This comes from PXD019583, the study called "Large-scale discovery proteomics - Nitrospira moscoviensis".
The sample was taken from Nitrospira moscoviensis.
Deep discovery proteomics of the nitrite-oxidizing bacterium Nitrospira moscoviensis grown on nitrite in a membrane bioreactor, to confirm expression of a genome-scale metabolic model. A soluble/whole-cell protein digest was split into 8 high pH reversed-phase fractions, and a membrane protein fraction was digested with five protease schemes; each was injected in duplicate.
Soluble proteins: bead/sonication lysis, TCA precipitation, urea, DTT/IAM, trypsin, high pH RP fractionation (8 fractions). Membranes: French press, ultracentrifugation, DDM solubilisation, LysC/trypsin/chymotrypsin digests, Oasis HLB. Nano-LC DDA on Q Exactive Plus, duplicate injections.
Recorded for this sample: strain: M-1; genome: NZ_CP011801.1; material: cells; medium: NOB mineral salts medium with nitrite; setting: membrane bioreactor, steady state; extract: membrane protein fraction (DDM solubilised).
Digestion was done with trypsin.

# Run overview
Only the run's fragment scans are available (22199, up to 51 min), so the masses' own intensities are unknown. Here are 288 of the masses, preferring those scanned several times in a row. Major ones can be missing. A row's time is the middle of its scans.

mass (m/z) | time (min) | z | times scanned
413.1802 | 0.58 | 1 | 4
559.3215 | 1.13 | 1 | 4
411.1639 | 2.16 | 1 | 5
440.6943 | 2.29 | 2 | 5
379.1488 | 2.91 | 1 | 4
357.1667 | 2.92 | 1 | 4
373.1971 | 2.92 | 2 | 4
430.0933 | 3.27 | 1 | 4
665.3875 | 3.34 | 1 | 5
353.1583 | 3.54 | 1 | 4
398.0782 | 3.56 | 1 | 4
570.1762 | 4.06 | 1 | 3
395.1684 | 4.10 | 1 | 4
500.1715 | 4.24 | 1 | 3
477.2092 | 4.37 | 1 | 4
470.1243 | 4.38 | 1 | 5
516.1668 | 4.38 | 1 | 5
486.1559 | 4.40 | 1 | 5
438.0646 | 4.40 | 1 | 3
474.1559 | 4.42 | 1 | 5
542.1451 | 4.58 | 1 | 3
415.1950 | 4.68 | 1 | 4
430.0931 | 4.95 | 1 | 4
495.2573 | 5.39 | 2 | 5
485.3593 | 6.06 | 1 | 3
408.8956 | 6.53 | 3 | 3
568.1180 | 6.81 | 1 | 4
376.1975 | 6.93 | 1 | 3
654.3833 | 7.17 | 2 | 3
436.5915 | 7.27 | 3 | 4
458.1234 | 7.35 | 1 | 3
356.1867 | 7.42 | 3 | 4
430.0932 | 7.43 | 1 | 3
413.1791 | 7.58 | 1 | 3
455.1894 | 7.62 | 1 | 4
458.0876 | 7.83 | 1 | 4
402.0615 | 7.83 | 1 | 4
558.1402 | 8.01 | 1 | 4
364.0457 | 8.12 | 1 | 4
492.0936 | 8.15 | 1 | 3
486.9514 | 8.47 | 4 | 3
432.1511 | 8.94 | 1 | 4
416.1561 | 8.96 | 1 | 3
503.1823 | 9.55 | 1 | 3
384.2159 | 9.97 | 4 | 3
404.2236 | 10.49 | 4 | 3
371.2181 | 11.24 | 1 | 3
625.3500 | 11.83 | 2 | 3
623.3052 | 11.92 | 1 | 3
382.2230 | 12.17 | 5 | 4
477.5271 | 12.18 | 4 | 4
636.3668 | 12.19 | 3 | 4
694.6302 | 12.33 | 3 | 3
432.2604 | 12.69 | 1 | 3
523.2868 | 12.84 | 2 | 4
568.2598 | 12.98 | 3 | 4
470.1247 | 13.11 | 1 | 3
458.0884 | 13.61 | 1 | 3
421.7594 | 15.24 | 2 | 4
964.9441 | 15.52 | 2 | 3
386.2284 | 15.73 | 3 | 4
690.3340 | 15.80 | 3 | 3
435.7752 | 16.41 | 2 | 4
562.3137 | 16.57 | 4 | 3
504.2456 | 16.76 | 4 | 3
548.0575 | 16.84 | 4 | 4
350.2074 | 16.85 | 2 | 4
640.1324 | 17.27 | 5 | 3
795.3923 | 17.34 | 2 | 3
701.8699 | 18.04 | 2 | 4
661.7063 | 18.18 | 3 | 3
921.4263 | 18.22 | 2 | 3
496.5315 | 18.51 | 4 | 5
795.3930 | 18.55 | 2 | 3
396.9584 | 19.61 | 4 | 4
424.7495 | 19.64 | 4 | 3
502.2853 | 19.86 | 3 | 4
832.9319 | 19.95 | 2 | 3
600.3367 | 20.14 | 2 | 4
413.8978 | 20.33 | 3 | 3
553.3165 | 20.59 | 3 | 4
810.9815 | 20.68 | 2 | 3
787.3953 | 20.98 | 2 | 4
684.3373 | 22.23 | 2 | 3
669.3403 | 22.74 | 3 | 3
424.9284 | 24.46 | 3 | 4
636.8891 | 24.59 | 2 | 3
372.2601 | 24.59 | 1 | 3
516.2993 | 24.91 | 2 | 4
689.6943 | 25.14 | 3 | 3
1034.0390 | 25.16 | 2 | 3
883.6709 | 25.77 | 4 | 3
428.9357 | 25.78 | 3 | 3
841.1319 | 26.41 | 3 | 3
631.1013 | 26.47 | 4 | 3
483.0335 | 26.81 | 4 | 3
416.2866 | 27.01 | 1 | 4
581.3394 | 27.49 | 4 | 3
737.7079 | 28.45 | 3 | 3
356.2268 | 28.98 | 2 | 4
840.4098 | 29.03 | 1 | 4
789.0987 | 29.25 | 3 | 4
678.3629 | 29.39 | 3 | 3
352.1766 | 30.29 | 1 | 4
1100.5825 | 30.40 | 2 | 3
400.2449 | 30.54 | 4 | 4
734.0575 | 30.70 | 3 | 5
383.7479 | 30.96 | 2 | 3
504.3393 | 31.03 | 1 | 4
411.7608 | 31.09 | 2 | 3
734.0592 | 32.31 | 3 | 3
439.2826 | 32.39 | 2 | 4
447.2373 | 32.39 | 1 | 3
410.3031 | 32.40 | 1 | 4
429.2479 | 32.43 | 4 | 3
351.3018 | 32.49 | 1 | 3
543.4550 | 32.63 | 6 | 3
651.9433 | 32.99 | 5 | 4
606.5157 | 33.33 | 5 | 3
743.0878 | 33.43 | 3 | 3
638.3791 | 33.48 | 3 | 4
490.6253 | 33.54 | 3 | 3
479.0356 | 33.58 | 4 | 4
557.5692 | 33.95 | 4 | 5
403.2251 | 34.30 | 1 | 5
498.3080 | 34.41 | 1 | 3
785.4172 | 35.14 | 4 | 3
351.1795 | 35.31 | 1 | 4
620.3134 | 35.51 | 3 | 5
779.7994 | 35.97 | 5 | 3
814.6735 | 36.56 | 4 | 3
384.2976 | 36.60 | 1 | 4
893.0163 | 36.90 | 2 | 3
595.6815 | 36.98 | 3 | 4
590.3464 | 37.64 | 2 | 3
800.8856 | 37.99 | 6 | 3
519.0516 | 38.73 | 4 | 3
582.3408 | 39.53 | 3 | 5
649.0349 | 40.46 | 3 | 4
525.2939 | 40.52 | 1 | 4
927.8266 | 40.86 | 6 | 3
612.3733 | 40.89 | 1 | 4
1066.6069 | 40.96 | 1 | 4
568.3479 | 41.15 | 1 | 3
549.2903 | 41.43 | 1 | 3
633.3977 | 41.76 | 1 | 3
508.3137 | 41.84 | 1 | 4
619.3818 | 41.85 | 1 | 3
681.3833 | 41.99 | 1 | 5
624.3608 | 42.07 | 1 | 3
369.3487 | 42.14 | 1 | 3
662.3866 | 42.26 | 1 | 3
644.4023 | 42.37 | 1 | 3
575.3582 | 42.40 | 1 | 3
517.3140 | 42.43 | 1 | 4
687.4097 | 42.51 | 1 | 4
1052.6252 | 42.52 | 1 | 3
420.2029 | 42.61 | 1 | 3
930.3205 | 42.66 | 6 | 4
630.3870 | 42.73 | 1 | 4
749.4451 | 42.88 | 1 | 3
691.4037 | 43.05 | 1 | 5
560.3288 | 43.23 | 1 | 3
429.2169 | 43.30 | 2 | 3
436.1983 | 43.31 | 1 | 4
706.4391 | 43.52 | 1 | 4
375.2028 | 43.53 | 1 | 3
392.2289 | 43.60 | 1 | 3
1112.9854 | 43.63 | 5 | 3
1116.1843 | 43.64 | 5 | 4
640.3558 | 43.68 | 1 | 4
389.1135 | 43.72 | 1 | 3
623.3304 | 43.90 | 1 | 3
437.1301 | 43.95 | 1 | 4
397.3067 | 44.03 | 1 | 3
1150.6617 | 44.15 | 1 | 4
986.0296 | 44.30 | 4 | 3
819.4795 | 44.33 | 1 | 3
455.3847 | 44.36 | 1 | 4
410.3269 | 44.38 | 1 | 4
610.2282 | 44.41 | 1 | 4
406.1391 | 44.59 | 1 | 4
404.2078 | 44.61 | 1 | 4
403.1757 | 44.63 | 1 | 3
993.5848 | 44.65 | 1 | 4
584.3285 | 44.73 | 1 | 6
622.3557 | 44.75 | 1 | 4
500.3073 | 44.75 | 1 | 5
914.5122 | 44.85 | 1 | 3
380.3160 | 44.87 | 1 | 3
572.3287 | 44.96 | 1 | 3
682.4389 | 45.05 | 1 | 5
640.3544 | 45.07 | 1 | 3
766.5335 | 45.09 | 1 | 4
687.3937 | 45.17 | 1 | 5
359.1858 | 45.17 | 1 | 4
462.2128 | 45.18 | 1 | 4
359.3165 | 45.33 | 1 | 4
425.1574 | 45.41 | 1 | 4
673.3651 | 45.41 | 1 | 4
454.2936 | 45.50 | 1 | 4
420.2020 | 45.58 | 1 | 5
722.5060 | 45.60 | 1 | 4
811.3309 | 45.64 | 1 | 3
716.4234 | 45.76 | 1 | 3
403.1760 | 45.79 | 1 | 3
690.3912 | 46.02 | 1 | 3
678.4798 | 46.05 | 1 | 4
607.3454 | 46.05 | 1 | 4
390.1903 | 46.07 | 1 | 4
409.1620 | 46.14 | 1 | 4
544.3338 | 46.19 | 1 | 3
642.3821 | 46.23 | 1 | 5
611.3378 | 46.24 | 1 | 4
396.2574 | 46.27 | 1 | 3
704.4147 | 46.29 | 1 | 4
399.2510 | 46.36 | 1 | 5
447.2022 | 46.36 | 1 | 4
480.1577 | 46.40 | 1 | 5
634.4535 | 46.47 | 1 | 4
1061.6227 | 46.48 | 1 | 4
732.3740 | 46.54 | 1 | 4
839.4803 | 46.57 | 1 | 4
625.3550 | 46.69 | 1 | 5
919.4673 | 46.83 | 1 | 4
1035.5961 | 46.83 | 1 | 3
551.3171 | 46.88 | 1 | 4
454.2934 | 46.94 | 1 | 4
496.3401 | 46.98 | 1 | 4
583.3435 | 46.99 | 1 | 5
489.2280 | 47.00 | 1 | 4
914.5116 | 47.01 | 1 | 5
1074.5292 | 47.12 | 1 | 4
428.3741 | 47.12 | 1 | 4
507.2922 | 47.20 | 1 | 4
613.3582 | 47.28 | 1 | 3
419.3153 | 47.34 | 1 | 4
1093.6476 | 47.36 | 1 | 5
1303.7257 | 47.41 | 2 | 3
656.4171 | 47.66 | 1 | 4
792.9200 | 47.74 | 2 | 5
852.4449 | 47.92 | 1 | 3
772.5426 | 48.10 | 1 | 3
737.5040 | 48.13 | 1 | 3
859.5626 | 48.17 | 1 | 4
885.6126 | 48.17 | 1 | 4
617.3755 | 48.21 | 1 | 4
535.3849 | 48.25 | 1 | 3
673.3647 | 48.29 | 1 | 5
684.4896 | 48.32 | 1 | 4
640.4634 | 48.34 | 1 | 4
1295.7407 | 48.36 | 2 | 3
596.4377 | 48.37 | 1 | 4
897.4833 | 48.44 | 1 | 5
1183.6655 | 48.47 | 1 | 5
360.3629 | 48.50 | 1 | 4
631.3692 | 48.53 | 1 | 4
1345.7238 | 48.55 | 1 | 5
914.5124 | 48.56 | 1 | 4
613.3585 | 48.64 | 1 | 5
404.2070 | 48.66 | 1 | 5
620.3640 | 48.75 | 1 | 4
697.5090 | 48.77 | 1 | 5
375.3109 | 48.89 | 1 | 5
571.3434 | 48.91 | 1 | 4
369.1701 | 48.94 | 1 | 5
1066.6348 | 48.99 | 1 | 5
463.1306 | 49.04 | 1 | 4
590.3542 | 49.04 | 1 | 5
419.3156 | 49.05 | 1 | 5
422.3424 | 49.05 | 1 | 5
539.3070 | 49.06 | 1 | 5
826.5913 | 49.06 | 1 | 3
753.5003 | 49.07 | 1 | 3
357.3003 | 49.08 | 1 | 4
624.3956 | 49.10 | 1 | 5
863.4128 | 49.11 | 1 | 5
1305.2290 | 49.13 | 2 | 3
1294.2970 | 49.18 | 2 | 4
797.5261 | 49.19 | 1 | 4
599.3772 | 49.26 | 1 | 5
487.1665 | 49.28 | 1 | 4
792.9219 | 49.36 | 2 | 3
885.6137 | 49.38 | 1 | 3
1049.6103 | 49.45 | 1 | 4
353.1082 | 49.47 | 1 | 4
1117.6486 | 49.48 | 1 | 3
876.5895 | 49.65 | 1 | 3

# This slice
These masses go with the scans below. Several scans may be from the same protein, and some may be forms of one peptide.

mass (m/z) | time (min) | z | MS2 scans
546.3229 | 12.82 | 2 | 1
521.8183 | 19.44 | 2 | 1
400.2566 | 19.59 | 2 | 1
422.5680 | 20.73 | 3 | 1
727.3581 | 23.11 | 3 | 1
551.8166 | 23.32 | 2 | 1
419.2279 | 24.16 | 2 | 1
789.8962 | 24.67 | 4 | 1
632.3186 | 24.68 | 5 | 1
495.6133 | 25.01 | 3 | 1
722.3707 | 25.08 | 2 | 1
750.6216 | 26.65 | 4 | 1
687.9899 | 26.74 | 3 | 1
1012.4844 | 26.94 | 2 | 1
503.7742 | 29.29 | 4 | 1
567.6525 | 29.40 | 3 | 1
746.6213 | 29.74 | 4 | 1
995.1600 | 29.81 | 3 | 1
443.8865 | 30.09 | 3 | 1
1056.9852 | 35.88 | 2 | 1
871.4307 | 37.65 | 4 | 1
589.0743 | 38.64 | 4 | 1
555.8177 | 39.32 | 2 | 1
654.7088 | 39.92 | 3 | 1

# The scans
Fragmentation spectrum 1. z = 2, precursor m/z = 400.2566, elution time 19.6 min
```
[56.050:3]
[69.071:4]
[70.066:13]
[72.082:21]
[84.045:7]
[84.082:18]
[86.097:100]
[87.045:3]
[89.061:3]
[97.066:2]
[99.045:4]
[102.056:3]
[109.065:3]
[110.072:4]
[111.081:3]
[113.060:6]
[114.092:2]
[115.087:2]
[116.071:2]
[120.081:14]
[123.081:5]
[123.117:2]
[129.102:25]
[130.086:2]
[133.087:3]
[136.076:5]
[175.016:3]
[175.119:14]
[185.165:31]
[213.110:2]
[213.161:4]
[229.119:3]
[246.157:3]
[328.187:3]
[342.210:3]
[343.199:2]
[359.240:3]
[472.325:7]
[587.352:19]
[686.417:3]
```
Rank 1: IVDILAR
Certainty: very high, 99%
Peak assignments: 72.082 imm V; 86.097 imm L/I; 175.119 y_1; 185.165 a_2; 213.161 b_2; 229.119 int(DI); 246.157 y_2; 328.187 b_3; 359.240 y_3; 472.325 y_4; 587.352 y_5; 686.417 y_6

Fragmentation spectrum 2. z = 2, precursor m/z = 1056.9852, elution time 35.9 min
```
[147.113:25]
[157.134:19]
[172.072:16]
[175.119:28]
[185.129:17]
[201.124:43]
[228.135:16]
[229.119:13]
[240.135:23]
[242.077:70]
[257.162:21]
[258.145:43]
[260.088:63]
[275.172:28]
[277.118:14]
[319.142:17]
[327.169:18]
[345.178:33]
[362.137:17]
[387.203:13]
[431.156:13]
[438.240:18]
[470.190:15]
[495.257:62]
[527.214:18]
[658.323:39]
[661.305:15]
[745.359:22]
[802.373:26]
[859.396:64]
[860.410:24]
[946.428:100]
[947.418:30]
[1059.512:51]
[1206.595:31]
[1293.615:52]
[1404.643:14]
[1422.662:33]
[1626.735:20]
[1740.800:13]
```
Rank 1: GSDINGFESFLSGGSYGYQK
Certainty: very high, 99%
Peak assignments: 147.113 y_1; 172.072 int(NG); 201.124 int(LS); 228.135 int(IN); 229.119 int(DI); 242.077 b_3-H2O; 257.162 y_2-H2O; 258.145 y_2-NH3; 260.088 b_3; 275.172 y_2; 277.118 int(FE); 319.142 int(NGF); 438.240 y_3; 470.190 b_5-NH3; 495.257 y_4; 527.214 b_6-NH3; 658.323 y_5; 745.359 y_6; 802.373 y_7; 859.396 y_8; 946.428 y_9; 1059.512 y_10; 1206.595 y_11; 1293.615 y_12; 1404.643 y_13-H2O; 1422.662 y_13; 1626.735 y_15; 1740.800 y_16

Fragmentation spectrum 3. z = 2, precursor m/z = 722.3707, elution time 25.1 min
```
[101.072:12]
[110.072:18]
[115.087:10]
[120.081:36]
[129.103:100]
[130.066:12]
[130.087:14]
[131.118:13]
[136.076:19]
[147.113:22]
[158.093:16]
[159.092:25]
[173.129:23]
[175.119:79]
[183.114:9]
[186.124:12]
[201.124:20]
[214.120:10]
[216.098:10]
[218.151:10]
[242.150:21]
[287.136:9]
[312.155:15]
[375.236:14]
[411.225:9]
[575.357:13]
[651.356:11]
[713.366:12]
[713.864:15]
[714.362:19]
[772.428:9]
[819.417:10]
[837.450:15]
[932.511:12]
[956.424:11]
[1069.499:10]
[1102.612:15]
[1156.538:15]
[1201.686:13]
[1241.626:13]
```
Rank 1: (pyro)-QANGPRDFSISIR
Certainty: very high, 99%
Peak assignments: 101.072 imm Q; 120.081 imm F; 158.093 y_1-NH3; 175.119 y_1; 375.236 y_3; 575.357 y_5; 713.366 parent-H2O²⁺; 713.864 parent-NH3²⁺; 714.362 parent-NH3²⁺ isotope; 837.450 y_7; 956.424 b_9; 1069.499 b_10; 1156.538 b_11

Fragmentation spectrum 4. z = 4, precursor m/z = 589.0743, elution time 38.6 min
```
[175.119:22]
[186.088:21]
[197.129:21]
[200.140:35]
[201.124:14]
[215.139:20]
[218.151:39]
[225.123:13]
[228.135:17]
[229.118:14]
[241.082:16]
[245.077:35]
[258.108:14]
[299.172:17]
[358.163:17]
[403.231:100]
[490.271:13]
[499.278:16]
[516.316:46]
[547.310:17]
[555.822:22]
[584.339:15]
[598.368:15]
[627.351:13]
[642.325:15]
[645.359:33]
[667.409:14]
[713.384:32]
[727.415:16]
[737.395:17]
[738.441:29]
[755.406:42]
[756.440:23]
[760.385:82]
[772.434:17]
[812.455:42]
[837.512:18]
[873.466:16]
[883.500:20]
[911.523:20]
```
Rank 1: ELRDQLKNILQELDEIGQAK
Certainty: very high, 99%
Peak assignments: 186.088 int(GQ); 200.140 y_2-H2O; 201.124 y_2-NH3; 215.139 a_2; 218.151 y_2; 225.123 b_2-H2O; 228.135 int(NI); 229.118 int(LD); 245.077 int(DE); 258.108 int(QE); 299.172 int(IGQ); 358.163 int(ELD); 403.231 y_4; 490.271 b_8-H2O²⁺; 499.278 b_8²⁺; 516.316 y_5; 547.310 b_9-NH3²⁺; 555.822 b_9²⁺; 627.351 y_6-H2O; 642.325 b_5; 645.359 y_6; 727.415 a_6; 737.395 b_6-H2O; 755.406 b_6; 760.385 y_7; 873.466 y_8; 883.500 b_7

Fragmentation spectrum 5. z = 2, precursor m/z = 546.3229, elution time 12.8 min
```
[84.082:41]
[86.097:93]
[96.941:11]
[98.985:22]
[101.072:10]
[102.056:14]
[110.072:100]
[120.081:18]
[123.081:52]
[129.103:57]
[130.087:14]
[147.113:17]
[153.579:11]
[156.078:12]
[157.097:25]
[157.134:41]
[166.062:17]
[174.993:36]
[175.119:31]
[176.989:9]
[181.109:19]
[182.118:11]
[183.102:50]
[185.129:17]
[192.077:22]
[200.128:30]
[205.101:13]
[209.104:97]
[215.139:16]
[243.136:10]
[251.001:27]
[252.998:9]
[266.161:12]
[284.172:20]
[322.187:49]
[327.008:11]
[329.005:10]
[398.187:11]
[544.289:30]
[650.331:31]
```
Rank 1: AHLILPYHK
Certainty: very high, 99%
Peak assignments: 84.082 imm K-NH3; 86.097 imm L/I; 110.072 imm H; 129.103 y_1-H2O; 130.087 y_1-NH3; 147.113 y_1; 181.109 a_2; 209.104 b_2; 266.161 y_2-H2O; 284.172 y_2; 322.187 b_3; 544.289 y_4

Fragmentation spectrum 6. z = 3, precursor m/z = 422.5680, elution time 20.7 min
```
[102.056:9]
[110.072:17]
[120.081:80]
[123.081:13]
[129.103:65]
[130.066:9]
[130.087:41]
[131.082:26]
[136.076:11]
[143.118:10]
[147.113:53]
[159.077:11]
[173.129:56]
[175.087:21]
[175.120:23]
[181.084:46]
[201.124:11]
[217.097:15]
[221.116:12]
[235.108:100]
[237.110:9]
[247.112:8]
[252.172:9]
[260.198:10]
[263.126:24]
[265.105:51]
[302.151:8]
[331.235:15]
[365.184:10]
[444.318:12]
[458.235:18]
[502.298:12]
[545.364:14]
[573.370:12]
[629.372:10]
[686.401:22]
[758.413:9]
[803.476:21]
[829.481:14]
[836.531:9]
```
Rank 1: DFSISIRGSGVK
Certainty: moderate, 75%
Peak assignments: 120.081 imm F; 129.103 y_1-H2O; 130.087 y_1-NH3; 147.113 y_1; 235.108 a_2; 502.298 y_10²⁺; 803.476 y_8

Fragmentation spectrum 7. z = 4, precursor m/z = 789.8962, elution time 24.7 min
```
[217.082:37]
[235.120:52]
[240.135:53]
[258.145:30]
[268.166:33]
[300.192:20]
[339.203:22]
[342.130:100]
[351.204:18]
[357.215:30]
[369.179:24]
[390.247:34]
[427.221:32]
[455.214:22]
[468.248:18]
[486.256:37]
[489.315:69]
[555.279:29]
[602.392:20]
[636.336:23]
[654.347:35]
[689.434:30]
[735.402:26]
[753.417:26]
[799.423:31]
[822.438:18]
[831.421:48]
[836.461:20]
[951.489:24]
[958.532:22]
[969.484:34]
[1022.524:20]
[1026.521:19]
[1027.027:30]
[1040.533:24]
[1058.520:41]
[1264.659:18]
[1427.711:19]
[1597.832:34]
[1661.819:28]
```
Rank 1: EKVEPAVSEAPEDIPHYELADM(ox)SIVSKR picked at isotope +1
Certainty: very high, 99%
Peak assignments: 217.082 int(SE); 235.120 b_4-NH3²⁺; 240.135 b_2-H2O; 258.145 b_2; 268.166 int(PAV); 300.192 int(SIV); 339.203 b_3-H2O; 342.130 int(PED); 357.215 b_3; 390.247 y_3; 455.214 int(PEDI); 468.248 b_4-H2O; 486.256 b_4; 489.315 y_4; 555.279 int(PAVSEA); 602.392 y_5; 636.336 b_6-H2O; 654.347 b_6; 689.434 y_6; 735.402 b_7-H2O; 753.417 b_7; 799.423 y_14-CH4SO²⁺; 822.438 b_8-H2O; 831.421 y_14²⁺; 836.461 y_7; 951.489 y_8; 958.532 y_9-CH4SO; 969.484 b_9; 1022.524 y_9; 1026.521 y_18-CH4SO²⁺; 1027.027 y_18-CH4SO²⁺ isotope; 1040.533 b_10; 1058.520 y_18²⁺; 1264.659 y_11; 1427.711 y_12; 1597.832 y_14-CH4SO; 1661.819 y_14

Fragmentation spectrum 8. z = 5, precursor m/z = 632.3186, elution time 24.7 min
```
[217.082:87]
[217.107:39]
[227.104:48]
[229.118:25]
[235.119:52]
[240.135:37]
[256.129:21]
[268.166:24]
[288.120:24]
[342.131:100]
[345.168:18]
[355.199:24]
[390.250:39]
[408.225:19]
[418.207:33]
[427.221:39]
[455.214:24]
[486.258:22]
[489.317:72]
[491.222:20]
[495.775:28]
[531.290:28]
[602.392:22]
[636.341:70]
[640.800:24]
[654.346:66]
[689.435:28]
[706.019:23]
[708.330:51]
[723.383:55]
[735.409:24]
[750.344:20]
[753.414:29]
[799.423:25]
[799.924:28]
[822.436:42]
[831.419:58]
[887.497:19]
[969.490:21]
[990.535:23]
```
Rank 1: EKVEPAVSEAPEDIPHYELADM(ox)SIVSKR picked at isotope +2
Certainty: high, 90%
Peak assignments: 217.082 int(SE); 227.104 int(EP); 229.118 int(VE); 235.119 b_4-NH3²⁺; 240.135 b_2-H2O; 268.166 int(PAV); 288.120 int(SEA); 342.131 int(PED); 355.199 int(PAVS); 390.250 y_3; 455.214 int(PEDI); 486.258 b_4; 489.317 y_4; 602.392 y_5; 636.341 b_6-H2O; 654.346 b_6; 689.435 y_6; 706.019 y_18³⁺; 735.409 b_7-H2O; 753.414 b_7; 799.423 y_14-CH4SO²⁺; 799.924 y_14-CH4SO²⁺ isotope; 822.436 b_8-H2O; 831.419 y_14²⁺; 887.497 y_8-CH4SO; 969.490 b_9

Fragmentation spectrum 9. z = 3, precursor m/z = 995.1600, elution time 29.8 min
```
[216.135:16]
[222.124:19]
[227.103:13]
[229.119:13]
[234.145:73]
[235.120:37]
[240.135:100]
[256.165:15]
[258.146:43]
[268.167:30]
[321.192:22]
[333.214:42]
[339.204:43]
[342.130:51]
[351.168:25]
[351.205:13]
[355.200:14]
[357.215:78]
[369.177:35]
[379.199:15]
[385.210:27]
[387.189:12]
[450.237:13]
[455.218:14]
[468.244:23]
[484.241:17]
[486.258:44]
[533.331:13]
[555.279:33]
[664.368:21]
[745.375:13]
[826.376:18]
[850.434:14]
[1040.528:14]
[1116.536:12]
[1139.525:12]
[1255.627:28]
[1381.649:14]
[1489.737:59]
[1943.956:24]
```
Rank 1: EKVEPAVSEAPEDIPHYELADMSIVSK
Certainty: high, 90%
Peak assignments: 216.135 y_2-H2O; 227.103 int(EP); 229.119 int(VE); 234.145 y_2; 235.120 b_4-NH3²⁺; 240.135 b_2-H2O; 258.146 b_2; 268.167 int(PAV); 333.214 y_3; 339.204 b_3-H2O; 342.130 int(PED); 355.200 int(PAVS); 357.215 b_3; 387.189 int(AVSE); 455.218 int(PEDI); 468.244 b_4-H2O; 484.241 int(PAVSE); 486.258 b_4; 533.331 y_5; 555.279 int(PAVSEA); 664.368 y_6; 745.375 y_13²⁺; 850.434 y_8; 1040.528 b_10; 1255.627 y_11; 1381.649 b_13; 1489.737 y_13; 1943.956 y_17

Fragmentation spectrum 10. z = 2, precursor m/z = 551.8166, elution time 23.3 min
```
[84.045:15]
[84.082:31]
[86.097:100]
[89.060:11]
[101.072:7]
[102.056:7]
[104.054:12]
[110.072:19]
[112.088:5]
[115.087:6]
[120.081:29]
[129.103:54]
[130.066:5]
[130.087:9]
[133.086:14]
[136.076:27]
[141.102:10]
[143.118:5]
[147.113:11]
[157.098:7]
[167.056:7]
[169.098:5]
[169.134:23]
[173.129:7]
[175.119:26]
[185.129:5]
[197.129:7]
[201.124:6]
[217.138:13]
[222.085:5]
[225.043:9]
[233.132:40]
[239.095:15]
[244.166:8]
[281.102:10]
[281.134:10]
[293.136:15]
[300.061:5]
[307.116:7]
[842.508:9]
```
Rank 1: M(ox)LPALETLAK
Certainty: low, 60%
Peak assignments: 84.045 imm E-H2O; 84.082 imm K-NH3; 86.097 imm L/I; 102.056 imm E; 104.054 imm M; 129.103 y_1-H2O; 130.087 y_1-NH3; 147.113 y_1; 197.129 b_2-CH4SO; 201.124 y_2-NH3; 233.132 a_2; 842.508 y_8

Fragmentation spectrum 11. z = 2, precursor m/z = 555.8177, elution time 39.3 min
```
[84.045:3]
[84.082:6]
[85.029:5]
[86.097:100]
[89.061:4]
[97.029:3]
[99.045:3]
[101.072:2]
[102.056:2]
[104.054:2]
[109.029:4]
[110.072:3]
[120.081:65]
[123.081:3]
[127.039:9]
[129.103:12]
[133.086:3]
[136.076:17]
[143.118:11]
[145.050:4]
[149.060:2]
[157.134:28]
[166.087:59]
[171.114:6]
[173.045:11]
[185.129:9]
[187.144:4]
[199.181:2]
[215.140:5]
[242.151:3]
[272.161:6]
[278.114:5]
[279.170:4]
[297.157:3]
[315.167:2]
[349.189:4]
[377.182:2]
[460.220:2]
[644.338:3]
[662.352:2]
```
Rank 1: AIYGGVTLGLF
Certainty: high, 90%
Peak assignments: 86.097 imm L/I; 120.081 imm F; 136.076 imm Y; 143.118 int(LG-CO); 157.134 a_2; 166.087 y_1; 171.114 int(LG); 185.129 b_2; 187.144 int(TL-CO); 215.140 int(TL); 272.161 int(TLG); 278.114 int(YGG); 279.170 y_2; 315.167 int(GGVT); 377.182 int(YGGV); 644.338 b_7-H2O; 662.352 b_7

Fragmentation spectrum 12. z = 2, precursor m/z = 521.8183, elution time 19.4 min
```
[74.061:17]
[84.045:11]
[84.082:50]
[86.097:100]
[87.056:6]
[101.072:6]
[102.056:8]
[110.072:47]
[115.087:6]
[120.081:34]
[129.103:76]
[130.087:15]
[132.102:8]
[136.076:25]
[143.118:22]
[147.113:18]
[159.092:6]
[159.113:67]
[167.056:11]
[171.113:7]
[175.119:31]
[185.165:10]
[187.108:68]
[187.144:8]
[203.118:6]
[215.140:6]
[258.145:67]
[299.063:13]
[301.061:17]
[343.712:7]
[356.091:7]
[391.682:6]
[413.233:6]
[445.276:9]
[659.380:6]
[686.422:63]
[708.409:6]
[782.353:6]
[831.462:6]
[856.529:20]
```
Rank 1: SVAVPTTLVR
Certainty: high, 90%
Peak assignments: 74.061 imm T; 86.097 imm L/I; 143.118 int(VA-CO); 159.113 a_2; 171.113 int(VA); 175.119 y_1; 187.108 b_2; 187.144 int(TL-CO); 215.140 int(TL); 258.145 b_3; 343.712 y_6²⁺; 686.422 y_6; 856.529 y_8

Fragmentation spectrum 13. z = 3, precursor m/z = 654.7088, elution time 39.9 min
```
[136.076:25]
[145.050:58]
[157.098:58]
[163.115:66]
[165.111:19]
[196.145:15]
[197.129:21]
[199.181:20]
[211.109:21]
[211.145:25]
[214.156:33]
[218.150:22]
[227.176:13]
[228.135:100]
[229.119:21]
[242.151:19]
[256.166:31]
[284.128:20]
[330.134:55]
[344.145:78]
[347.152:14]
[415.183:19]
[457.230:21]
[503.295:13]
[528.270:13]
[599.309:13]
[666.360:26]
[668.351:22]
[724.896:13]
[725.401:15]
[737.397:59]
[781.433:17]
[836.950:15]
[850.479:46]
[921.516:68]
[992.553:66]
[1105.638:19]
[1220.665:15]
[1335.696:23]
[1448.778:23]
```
Rank 1: unidentified

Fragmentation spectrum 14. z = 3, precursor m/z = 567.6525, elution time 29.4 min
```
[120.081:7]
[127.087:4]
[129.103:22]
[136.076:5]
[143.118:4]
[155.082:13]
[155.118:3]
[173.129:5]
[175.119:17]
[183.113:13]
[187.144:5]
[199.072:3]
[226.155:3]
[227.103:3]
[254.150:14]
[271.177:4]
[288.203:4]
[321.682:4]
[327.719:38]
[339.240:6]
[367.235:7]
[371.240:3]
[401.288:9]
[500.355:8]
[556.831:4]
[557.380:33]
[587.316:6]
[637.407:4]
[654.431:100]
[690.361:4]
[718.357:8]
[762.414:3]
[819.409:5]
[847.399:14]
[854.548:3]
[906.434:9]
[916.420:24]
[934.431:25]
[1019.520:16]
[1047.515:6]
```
Rank 1: TLRESMESLPGVILR
Certainty: very high, 99%
Peak assignments: 127.087 int(PG-CO); 155.082 int(PG); 175.119 y_1; 187.144 a_2; 254.150 int(PGV); 271.177 y_2-NH3; 288.203 y_2; 327.719 y_6²⁺; 367.235 int(LPGV); 371.240 b_3; 401.288 y_3; 500.355 y_4; 557.380 y_5; 587.316 b_5; 637.407 y_6-NH3; 654.431 y_6; 690.361 a_6; 718.357 b_6; 819.409 a_7; 847.399 b_7; 854.548 y_8; 906.434 a_8; 916.420 b_8-H2O; 934.431 b_8; 1019.520 a_9; 1047.515 b_9

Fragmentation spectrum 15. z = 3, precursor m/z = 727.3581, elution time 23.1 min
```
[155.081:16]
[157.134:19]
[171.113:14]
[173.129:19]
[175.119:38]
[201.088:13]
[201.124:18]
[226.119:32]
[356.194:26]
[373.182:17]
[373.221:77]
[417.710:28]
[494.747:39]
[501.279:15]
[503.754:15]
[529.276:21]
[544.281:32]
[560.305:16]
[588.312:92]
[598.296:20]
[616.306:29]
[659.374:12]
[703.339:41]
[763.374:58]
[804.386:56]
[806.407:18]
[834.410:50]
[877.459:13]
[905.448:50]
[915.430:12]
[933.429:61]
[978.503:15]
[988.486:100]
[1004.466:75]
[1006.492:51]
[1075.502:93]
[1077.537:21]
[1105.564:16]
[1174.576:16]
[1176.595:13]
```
Rank 1: RSEGVSFAATVAAETDSQPTR
Certainty: very high, 99%
Peak assignments: 171.113 int(VA); 173.129 int(TV-CO); 175.119 y_1; 201.088 int(AE); 201.124 int(TV); 226.119 int(QP); 356.194 y_3-NH3; 373.182 b_3; 373.221 y_3; 417.710 b_8²⁺; 494.747 b_10-H2O²⁺; 501.279 y_4; 503.754 b_10²⁺; 529.276 b_5; 544.281 b_11-H2O²⁺; 588.312 y_5; 598.296 b_6-H2O; 616.306 b_6; 703.339 y_6; 763.374 b_7; 804.386 y_7; 834.410 b_8; 877.459 a_9; 905.448 b_9; 933.429 y_8; 978.503 a_10; 988.486 b_10-H2O; 1004.466 y_9; 1006.492 b_10; 1075.502 y_10; 1105.564 b_11; 1174.576 y_11; 1176.595 b_12

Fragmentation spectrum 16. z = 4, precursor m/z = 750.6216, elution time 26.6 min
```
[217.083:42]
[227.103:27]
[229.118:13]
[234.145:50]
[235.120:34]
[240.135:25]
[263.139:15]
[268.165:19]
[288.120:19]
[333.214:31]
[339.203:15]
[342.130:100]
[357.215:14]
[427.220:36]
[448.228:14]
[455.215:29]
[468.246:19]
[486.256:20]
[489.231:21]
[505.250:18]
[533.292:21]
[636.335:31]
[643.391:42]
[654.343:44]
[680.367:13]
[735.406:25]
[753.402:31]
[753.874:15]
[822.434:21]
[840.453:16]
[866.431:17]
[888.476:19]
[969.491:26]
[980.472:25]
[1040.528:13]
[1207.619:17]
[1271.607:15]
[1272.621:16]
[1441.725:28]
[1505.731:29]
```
Compared with scan 9, this peptide measures about 16.00 Da heavier. The peaks in common include that scan's b_3, b_4, b_10, y_2 and y_3. Moved by the same mass: scan 9's y_6 to 680.367, y_8 to 866.431, y_11 to 1271.607, y_13 to 1505.731.
Rank 1: EKVEPAVSEAPEDIPHYELADM(ox)SIVSK
Certainty: very high, 99%
Peak assignments: 217.083 int(SE); 227.103 int(EP); 229.118 int(VE); 234.145 y_2; 235.120 b_4-NH3²⁺; 240.135 b_2-H2O; 268.165 int(PAV); 288.120 int(SEA); 333.214 y_3; 339.203 b_3-H2O; 342.130 int(PED); 357.215 b_3; 455.215 int(PEDI); 468.246 b_4-H2O; 486.256 b_4; 636.335 b_6-H2O; 654.343 b_6; 680.367 y_6; 735.406 b_7-H2O; 822.434 b_8-H2O; 840.453 b_8; 866.431 y_8; 969.491 b_9; 980.472 y_17²⁺; 1040.528 b_10; 1207.619 y_11-CH4SO; 1271.607 y_11; 1272.621 y_11 isotope; 1441.725 y_13-CH4SO; 1505.731 y_13

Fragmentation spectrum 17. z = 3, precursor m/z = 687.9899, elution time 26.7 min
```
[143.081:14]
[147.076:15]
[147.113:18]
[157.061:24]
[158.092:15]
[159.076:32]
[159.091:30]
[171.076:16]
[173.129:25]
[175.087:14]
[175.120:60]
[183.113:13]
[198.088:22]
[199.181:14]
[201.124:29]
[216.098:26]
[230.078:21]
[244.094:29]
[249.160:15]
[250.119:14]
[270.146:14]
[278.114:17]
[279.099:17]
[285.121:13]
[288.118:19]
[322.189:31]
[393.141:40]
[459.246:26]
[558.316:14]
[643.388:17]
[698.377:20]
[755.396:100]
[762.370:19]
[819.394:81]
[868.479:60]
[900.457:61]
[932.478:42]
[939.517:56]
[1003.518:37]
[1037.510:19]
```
Rank 1: GASSSLYDNYALGGM(ox)VHFR picked at isotope +1
Certainty: high, 95%
Peak assignments: 158.092 y_1-NH3; 175.120 y_1; 198.088 b_3-H2O; 216.098 b_3; 285.121 b_4-H2O; 322.189 y_2; 393.141 int(YDN); 459.246 y_3; 558.316 y_4; 698.377 y_6-CH4SO; 755.396 y_7-CH4SO; 762.370 y_6; 819.394 y_7; 868.479 y_8-CH4SO; 932.478 y_8; 939.517 y_9-CH4SO; 1003.518 y_9

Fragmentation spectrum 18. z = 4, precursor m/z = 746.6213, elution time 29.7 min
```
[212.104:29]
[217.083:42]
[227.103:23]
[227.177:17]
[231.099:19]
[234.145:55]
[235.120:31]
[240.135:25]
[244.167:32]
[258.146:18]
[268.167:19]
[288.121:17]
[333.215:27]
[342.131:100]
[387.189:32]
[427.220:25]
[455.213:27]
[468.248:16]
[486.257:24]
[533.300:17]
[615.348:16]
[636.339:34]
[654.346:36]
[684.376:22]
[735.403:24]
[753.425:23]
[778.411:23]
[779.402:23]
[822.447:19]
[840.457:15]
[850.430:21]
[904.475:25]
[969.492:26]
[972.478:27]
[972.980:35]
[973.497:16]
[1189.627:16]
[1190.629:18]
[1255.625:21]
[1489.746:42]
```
Same neutral mass as scan 9, in a different charge state and at about the same time. Recurring here: that scan's b_2, b_4, y_2, y_3, y_8, y_11 and y_13.
Rank 1: EKVEPAVSEAPEDIPHYELADMSIVSK
Certainty: very high, 99%
Peak assignments: 217.083 int(SE); 227.103 int(EP); 234.145 y_2; 235.120 b_4-NH3²⁺; 240.135 b_2-H2O; 258.146 b_2; 268.167 int(PAV); 288.121 int(SEA); 333.215 y_3; 342.131 int(PED); 387.189 int(AVSE); 455.213 int(PEDI); 468.248 b_4-H2O; 486.257 b_4; 636.339 b_6-H2O; 654.346 b_6; 735.403 b_7-H2O; 753.425 b_7; 779.402 y_7; 822.447 b_8-H2O; 840.457 b_8; 850.430 y_8; 969.492 b_9; 972.478 y_17²⁺; 972.980 y_17²⁺ isotope; 1255.625 y_11; 1489.746 y_13

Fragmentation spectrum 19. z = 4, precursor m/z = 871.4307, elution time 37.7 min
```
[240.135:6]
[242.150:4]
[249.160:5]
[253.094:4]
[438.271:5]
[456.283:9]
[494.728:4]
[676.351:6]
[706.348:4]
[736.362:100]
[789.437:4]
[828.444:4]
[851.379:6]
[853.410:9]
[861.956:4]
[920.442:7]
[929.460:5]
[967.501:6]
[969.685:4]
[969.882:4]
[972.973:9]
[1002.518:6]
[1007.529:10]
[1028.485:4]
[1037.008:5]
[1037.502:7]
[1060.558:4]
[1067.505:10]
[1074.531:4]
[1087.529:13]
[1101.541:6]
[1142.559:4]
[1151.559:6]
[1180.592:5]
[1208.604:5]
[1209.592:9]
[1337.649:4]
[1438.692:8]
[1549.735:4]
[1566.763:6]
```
Rank 1: DVKLYEDGFIQTQSDGLSRLDIHDPWFMR picked at isotope +1
Certainty: high, 90%
Peak assignments: 242.150 int(IQ); 253.094 int(HD); 438.271 b_4-H2O; 456.283 b_4; 494.728 y_7²⁺; 736.362 y_5; 920.442 b_8; 929.460 y_15²⁺; 972.973 y_16²⁺; 1028.485 y_17-NH3²⁺; 1037.008 y_17²⁺; 1037.502 y_17²⁺ isotope; 1067.505 b_9; 1087.529 y_18²⁺; 1101.541 y_8; 1142.559 y_19-H2O²⁺; 1151.559 y_19²⁺; 1180.592 b_10

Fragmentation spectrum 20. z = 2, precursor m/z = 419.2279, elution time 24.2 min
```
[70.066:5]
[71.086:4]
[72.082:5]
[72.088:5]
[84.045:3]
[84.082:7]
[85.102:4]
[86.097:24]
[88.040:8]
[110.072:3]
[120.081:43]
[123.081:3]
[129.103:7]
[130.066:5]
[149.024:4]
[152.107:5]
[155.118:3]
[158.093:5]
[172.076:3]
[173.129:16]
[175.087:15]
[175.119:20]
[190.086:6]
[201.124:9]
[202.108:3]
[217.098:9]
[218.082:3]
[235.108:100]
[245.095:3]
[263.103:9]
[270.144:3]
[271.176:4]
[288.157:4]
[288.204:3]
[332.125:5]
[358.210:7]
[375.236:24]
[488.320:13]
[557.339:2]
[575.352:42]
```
Against scan 3, the neutral mass is about 606.29 Da lighter. Recurring here: scan 3's y_1, y_3 and y_5.
Rank 1: DFSISIR
Certainty: high, 90%
Peak assignments: 86.097 imm L/I; 88.040 a_1; 120.081 imm F; 158.093 y_1-NH3; 173.129 int(SI-CO); 175.119 y_1; 201.124 int(SI); 235.108 a_2; 245.095 b_2-H2O; 263.103 b_2; 270.144 int(SIS-H2O); 271.176 y_2-NH3; 288.157 int(SIS); 288.204 y_2; 332.125 b_3-H2O; 358.210 y_3-NH3; 375.236 y_3; 488.320 y_4; 557.339 y_5-H2O; 575.352 y_5

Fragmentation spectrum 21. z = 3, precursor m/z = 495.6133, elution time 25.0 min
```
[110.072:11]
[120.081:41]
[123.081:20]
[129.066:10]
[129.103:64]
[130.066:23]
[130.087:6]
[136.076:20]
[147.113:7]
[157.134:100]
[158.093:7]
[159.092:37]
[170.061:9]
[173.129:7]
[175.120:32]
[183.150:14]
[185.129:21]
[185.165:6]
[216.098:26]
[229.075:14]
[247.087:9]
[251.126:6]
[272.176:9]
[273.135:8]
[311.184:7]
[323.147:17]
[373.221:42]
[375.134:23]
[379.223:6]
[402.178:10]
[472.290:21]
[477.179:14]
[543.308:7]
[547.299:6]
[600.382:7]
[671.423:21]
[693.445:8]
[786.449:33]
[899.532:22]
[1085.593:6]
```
Rank 1: AITNWLDAKVPTR
Certainty: very high, 99%
Peak assignments: 157.134 a_2; 158.093 y_1-NH3; 159.092 imm W; 175.120 y_1; 185.129 b_2; 216.098 int(TN); 373.221 y_3; 402.178 int(TNW); 472.290 y_4; 543.308 y_9²⁺; 600.382 y_5; 671.423 y_6; 786.449 y_7; 899.532 y_8

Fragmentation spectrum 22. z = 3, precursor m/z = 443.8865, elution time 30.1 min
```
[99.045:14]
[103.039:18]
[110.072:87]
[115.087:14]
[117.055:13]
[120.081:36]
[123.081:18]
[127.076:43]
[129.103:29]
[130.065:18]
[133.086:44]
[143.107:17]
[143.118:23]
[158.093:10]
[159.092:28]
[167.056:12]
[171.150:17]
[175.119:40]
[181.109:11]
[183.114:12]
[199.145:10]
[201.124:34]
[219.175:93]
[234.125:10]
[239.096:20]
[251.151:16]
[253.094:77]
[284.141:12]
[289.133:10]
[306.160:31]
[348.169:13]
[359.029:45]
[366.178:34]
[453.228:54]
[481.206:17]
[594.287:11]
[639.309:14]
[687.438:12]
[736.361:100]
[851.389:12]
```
Rank 1: LDIHDPWFMR
Certainty: very high, 98%
Peak assignments: 110.072 imm H; 120.081 imm F; 158.093 y_1-NH3; 159.092 imm W; 175.119 y_1; 201.124 a_2; 251.151 int(IH); 253.094 int(HD); 284.141 int(PW); 289.133 y_2-NH3; 306.160 y_2; 366.178 int(DIH); 453.228 y_3; 481.206 int(DIHD); 594.287 b_5; 639.309 y_4; 736.361 y_5; 851.389 y_6

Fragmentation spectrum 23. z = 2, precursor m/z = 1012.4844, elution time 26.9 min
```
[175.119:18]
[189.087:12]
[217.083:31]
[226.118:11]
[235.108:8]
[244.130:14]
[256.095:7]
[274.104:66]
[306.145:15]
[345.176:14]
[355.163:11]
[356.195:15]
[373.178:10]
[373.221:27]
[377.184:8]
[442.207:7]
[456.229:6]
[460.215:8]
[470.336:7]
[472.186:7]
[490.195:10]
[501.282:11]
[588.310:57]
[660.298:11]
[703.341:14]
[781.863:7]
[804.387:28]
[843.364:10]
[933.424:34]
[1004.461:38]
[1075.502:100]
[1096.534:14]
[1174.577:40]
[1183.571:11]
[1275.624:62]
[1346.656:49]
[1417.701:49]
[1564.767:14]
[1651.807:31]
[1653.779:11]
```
Against scan 15, the neutral mass is about 156.10 Da lighter. The peaks in common include scan 15's y_4, y_5, y_6, y_7, y_8, y_9, y_10 and y_11. Shifted by that mass: that scan's b_3 to 217.083 (b_2 here), b_5 to 373.178 (b_4 here).
Rank 1: SEGVSFAATVAAETDSQPTR
Certainty: very high, 99%
Peak assignments: 175.119 y_1; 189.087 a_2; 217.083 b_2; 226.118 int(QP); 235.108 int(SF); 244.130 int(GVS); 256.095 b_3-H2O; 274.104 b_3; 306.145 int(SFA); 345.176 a_4; 355.163 b_4-H2O; 356.195 y_3-NH3; 373.178 b_4; 373.221 y_3; 377.184 int(SFAA); 501.282 y_4; 588.310 y_5; 660.298 b_7-H2O; 703.341 y_6; 804.387 y_7; 933.424 y_8; 1004.461 y_9; 1075.502 y_10; 1174.577 y_11; 1275.624 y_12; 1346.656 y_13; 1417.701 y_14; 1564.767 y_15; 1651.807 y_16

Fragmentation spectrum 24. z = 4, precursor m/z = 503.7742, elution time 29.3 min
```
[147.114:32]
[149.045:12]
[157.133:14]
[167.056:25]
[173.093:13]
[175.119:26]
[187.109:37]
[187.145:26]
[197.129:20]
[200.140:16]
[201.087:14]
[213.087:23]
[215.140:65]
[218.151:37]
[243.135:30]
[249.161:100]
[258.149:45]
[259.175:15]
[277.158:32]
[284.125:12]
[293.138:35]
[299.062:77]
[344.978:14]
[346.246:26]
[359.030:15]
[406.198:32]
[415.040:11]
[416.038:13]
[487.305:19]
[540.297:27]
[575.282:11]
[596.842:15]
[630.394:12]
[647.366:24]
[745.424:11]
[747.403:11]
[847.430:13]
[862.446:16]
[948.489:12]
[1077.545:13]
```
Rank 1: YLELAETLYRVEADKAK
Certainty: very high, 99%
Peak assignments: 147.114 y_1; 200.140 y_2-H2O; 218.151 y_2; 249.161 a_2; 258.149 y_5-NH3²⁺; 277.158 b_2; 346.246 y_3; 406.198 b_3; 540.297 y_9²⁺; 596.842 y_10²⁺; 647.366 y_11²⁺; 747.403 y_13²⁺

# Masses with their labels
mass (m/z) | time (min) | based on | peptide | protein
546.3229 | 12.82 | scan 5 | AHLILPYHK | purA
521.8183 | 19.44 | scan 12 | SVAVPTTLVR | Uncharacterized protein (A0A0K2GJ39)
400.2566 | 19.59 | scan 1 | IVDILAR | purA
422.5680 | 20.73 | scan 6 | DFSISIRGSGVK (uncertain) | Putative TonB-dependent receptor (A0A0K2G7T3), if the peptide is right
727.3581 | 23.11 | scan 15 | RSEGVSFAATVAAETDSQPTR | Putative TonB-dependent receptor (A0A0K2G7T3)
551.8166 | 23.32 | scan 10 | M(ox)LPALETLAK (uncertain) | Uncharacterized protein (A0A0K2GJ39), if the peptide is right
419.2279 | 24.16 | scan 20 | DFSISIR | Putative TonB-dependent receptor (A0A0K2G7T3)
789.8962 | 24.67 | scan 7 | EKVEPAVSEAPEDIPHYELADM(ox)SIVSKR picked at isotope +1 | Putative TonB-dependent receptor (A0A0K2G7T3)
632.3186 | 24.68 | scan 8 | EKVEPAVSEAPEDIPHYELADM(ox)SIVSKR picked at isotope +2 | Putative TonB-dependent receptor (A0A0K2G7T3)
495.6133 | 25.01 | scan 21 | AITNWLDAKVPTR | Putative TonB-dependent receptor (A0A0K2G7T3)
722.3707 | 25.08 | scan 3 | (pyro)-QANGPRDFSISIR | Putative TonB-dependent receptor (A0A0K2G7T3)
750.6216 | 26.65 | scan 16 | EKVEPAVSEAPEDIPHYELADM(ox)SIVSK | Putative TonB-dependent receptor (A0A0K2G7T3)
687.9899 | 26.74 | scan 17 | GASSSLYDNYALGGM(ox)VHFR picked at isotope +1 | Putative TonB-dependent receptor (A0A0K2G7T3)
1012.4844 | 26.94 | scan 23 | SEGVSFAATVAAETDSQPTR | Putative TonB-dependent receptor (A0A0K2G7T3)
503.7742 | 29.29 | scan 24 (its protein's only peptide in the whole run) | YLELAETLYRVEADKAK | HTH HARE-type domain-containing protein (A0A0K2G697) (rests on one peptide)
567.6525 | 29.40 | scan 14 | TLRESMESLPGVILR | Putative TonB-dependent receptor (A0A0K2G7T3)
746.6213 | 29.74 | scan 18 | EKVEPAVSEAPEDIPHYELADMSIVSK | Putative TonB-dependent receptor (A0A0K2G7T3)
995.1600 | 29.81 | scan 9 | EKVEPAVSEAPEDIPHYELADMSIVSK | Putative TonB-dependent receptor (A0A0K2G7T3)
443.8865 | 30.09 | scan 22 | LDIHDPWFMR | Putative TonB-dependent receptor (A0A0K2G7T3)
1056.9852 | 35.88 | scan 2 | GSDINGFESFLSGGSYGYQK | Putative TonB-dependent receptor (A0A0K2G7T3)
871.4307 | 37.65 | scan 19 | DVKLYEDGFIQTQSDGLSRLDIHDPWFMR picked at isotope +1 | Putative TonB-dependent receptor (A0A0K2G7T3)
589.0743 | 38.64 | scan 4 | ELRDQLKNILQELDEIGQAK | Putative TonB-dependent receptor (A0A0K2G7T3)
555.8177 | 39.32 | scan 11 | AIYGGVTLGLF | Putative TonB-dependent receptor (A0A0K2G7T3)
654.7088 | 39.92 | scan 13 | unassigned | -

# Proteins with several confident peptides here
- Scans 1 and 5: 2 peptides of Adenylosuccinate synthetase (purA, A0A0K2GHK8). These scans cover residues 19-25 and 103-111 of its 438 residues.
- Scans 2, 3, 4, 7, 8, 9, 11, 14, 15, 16, 17, 18, 19, 20, 21, 22 and 23: 14 peptides of Putative TonB-dependent receptor (NITMOv2_0554, A0A0K2G7T3). These scans cover residues 69-88, 103-130, 134-182, 194-222, 229-247, 251-270, 325-337 and 786-796 of its 796 residues. Scan 6 may belong here too.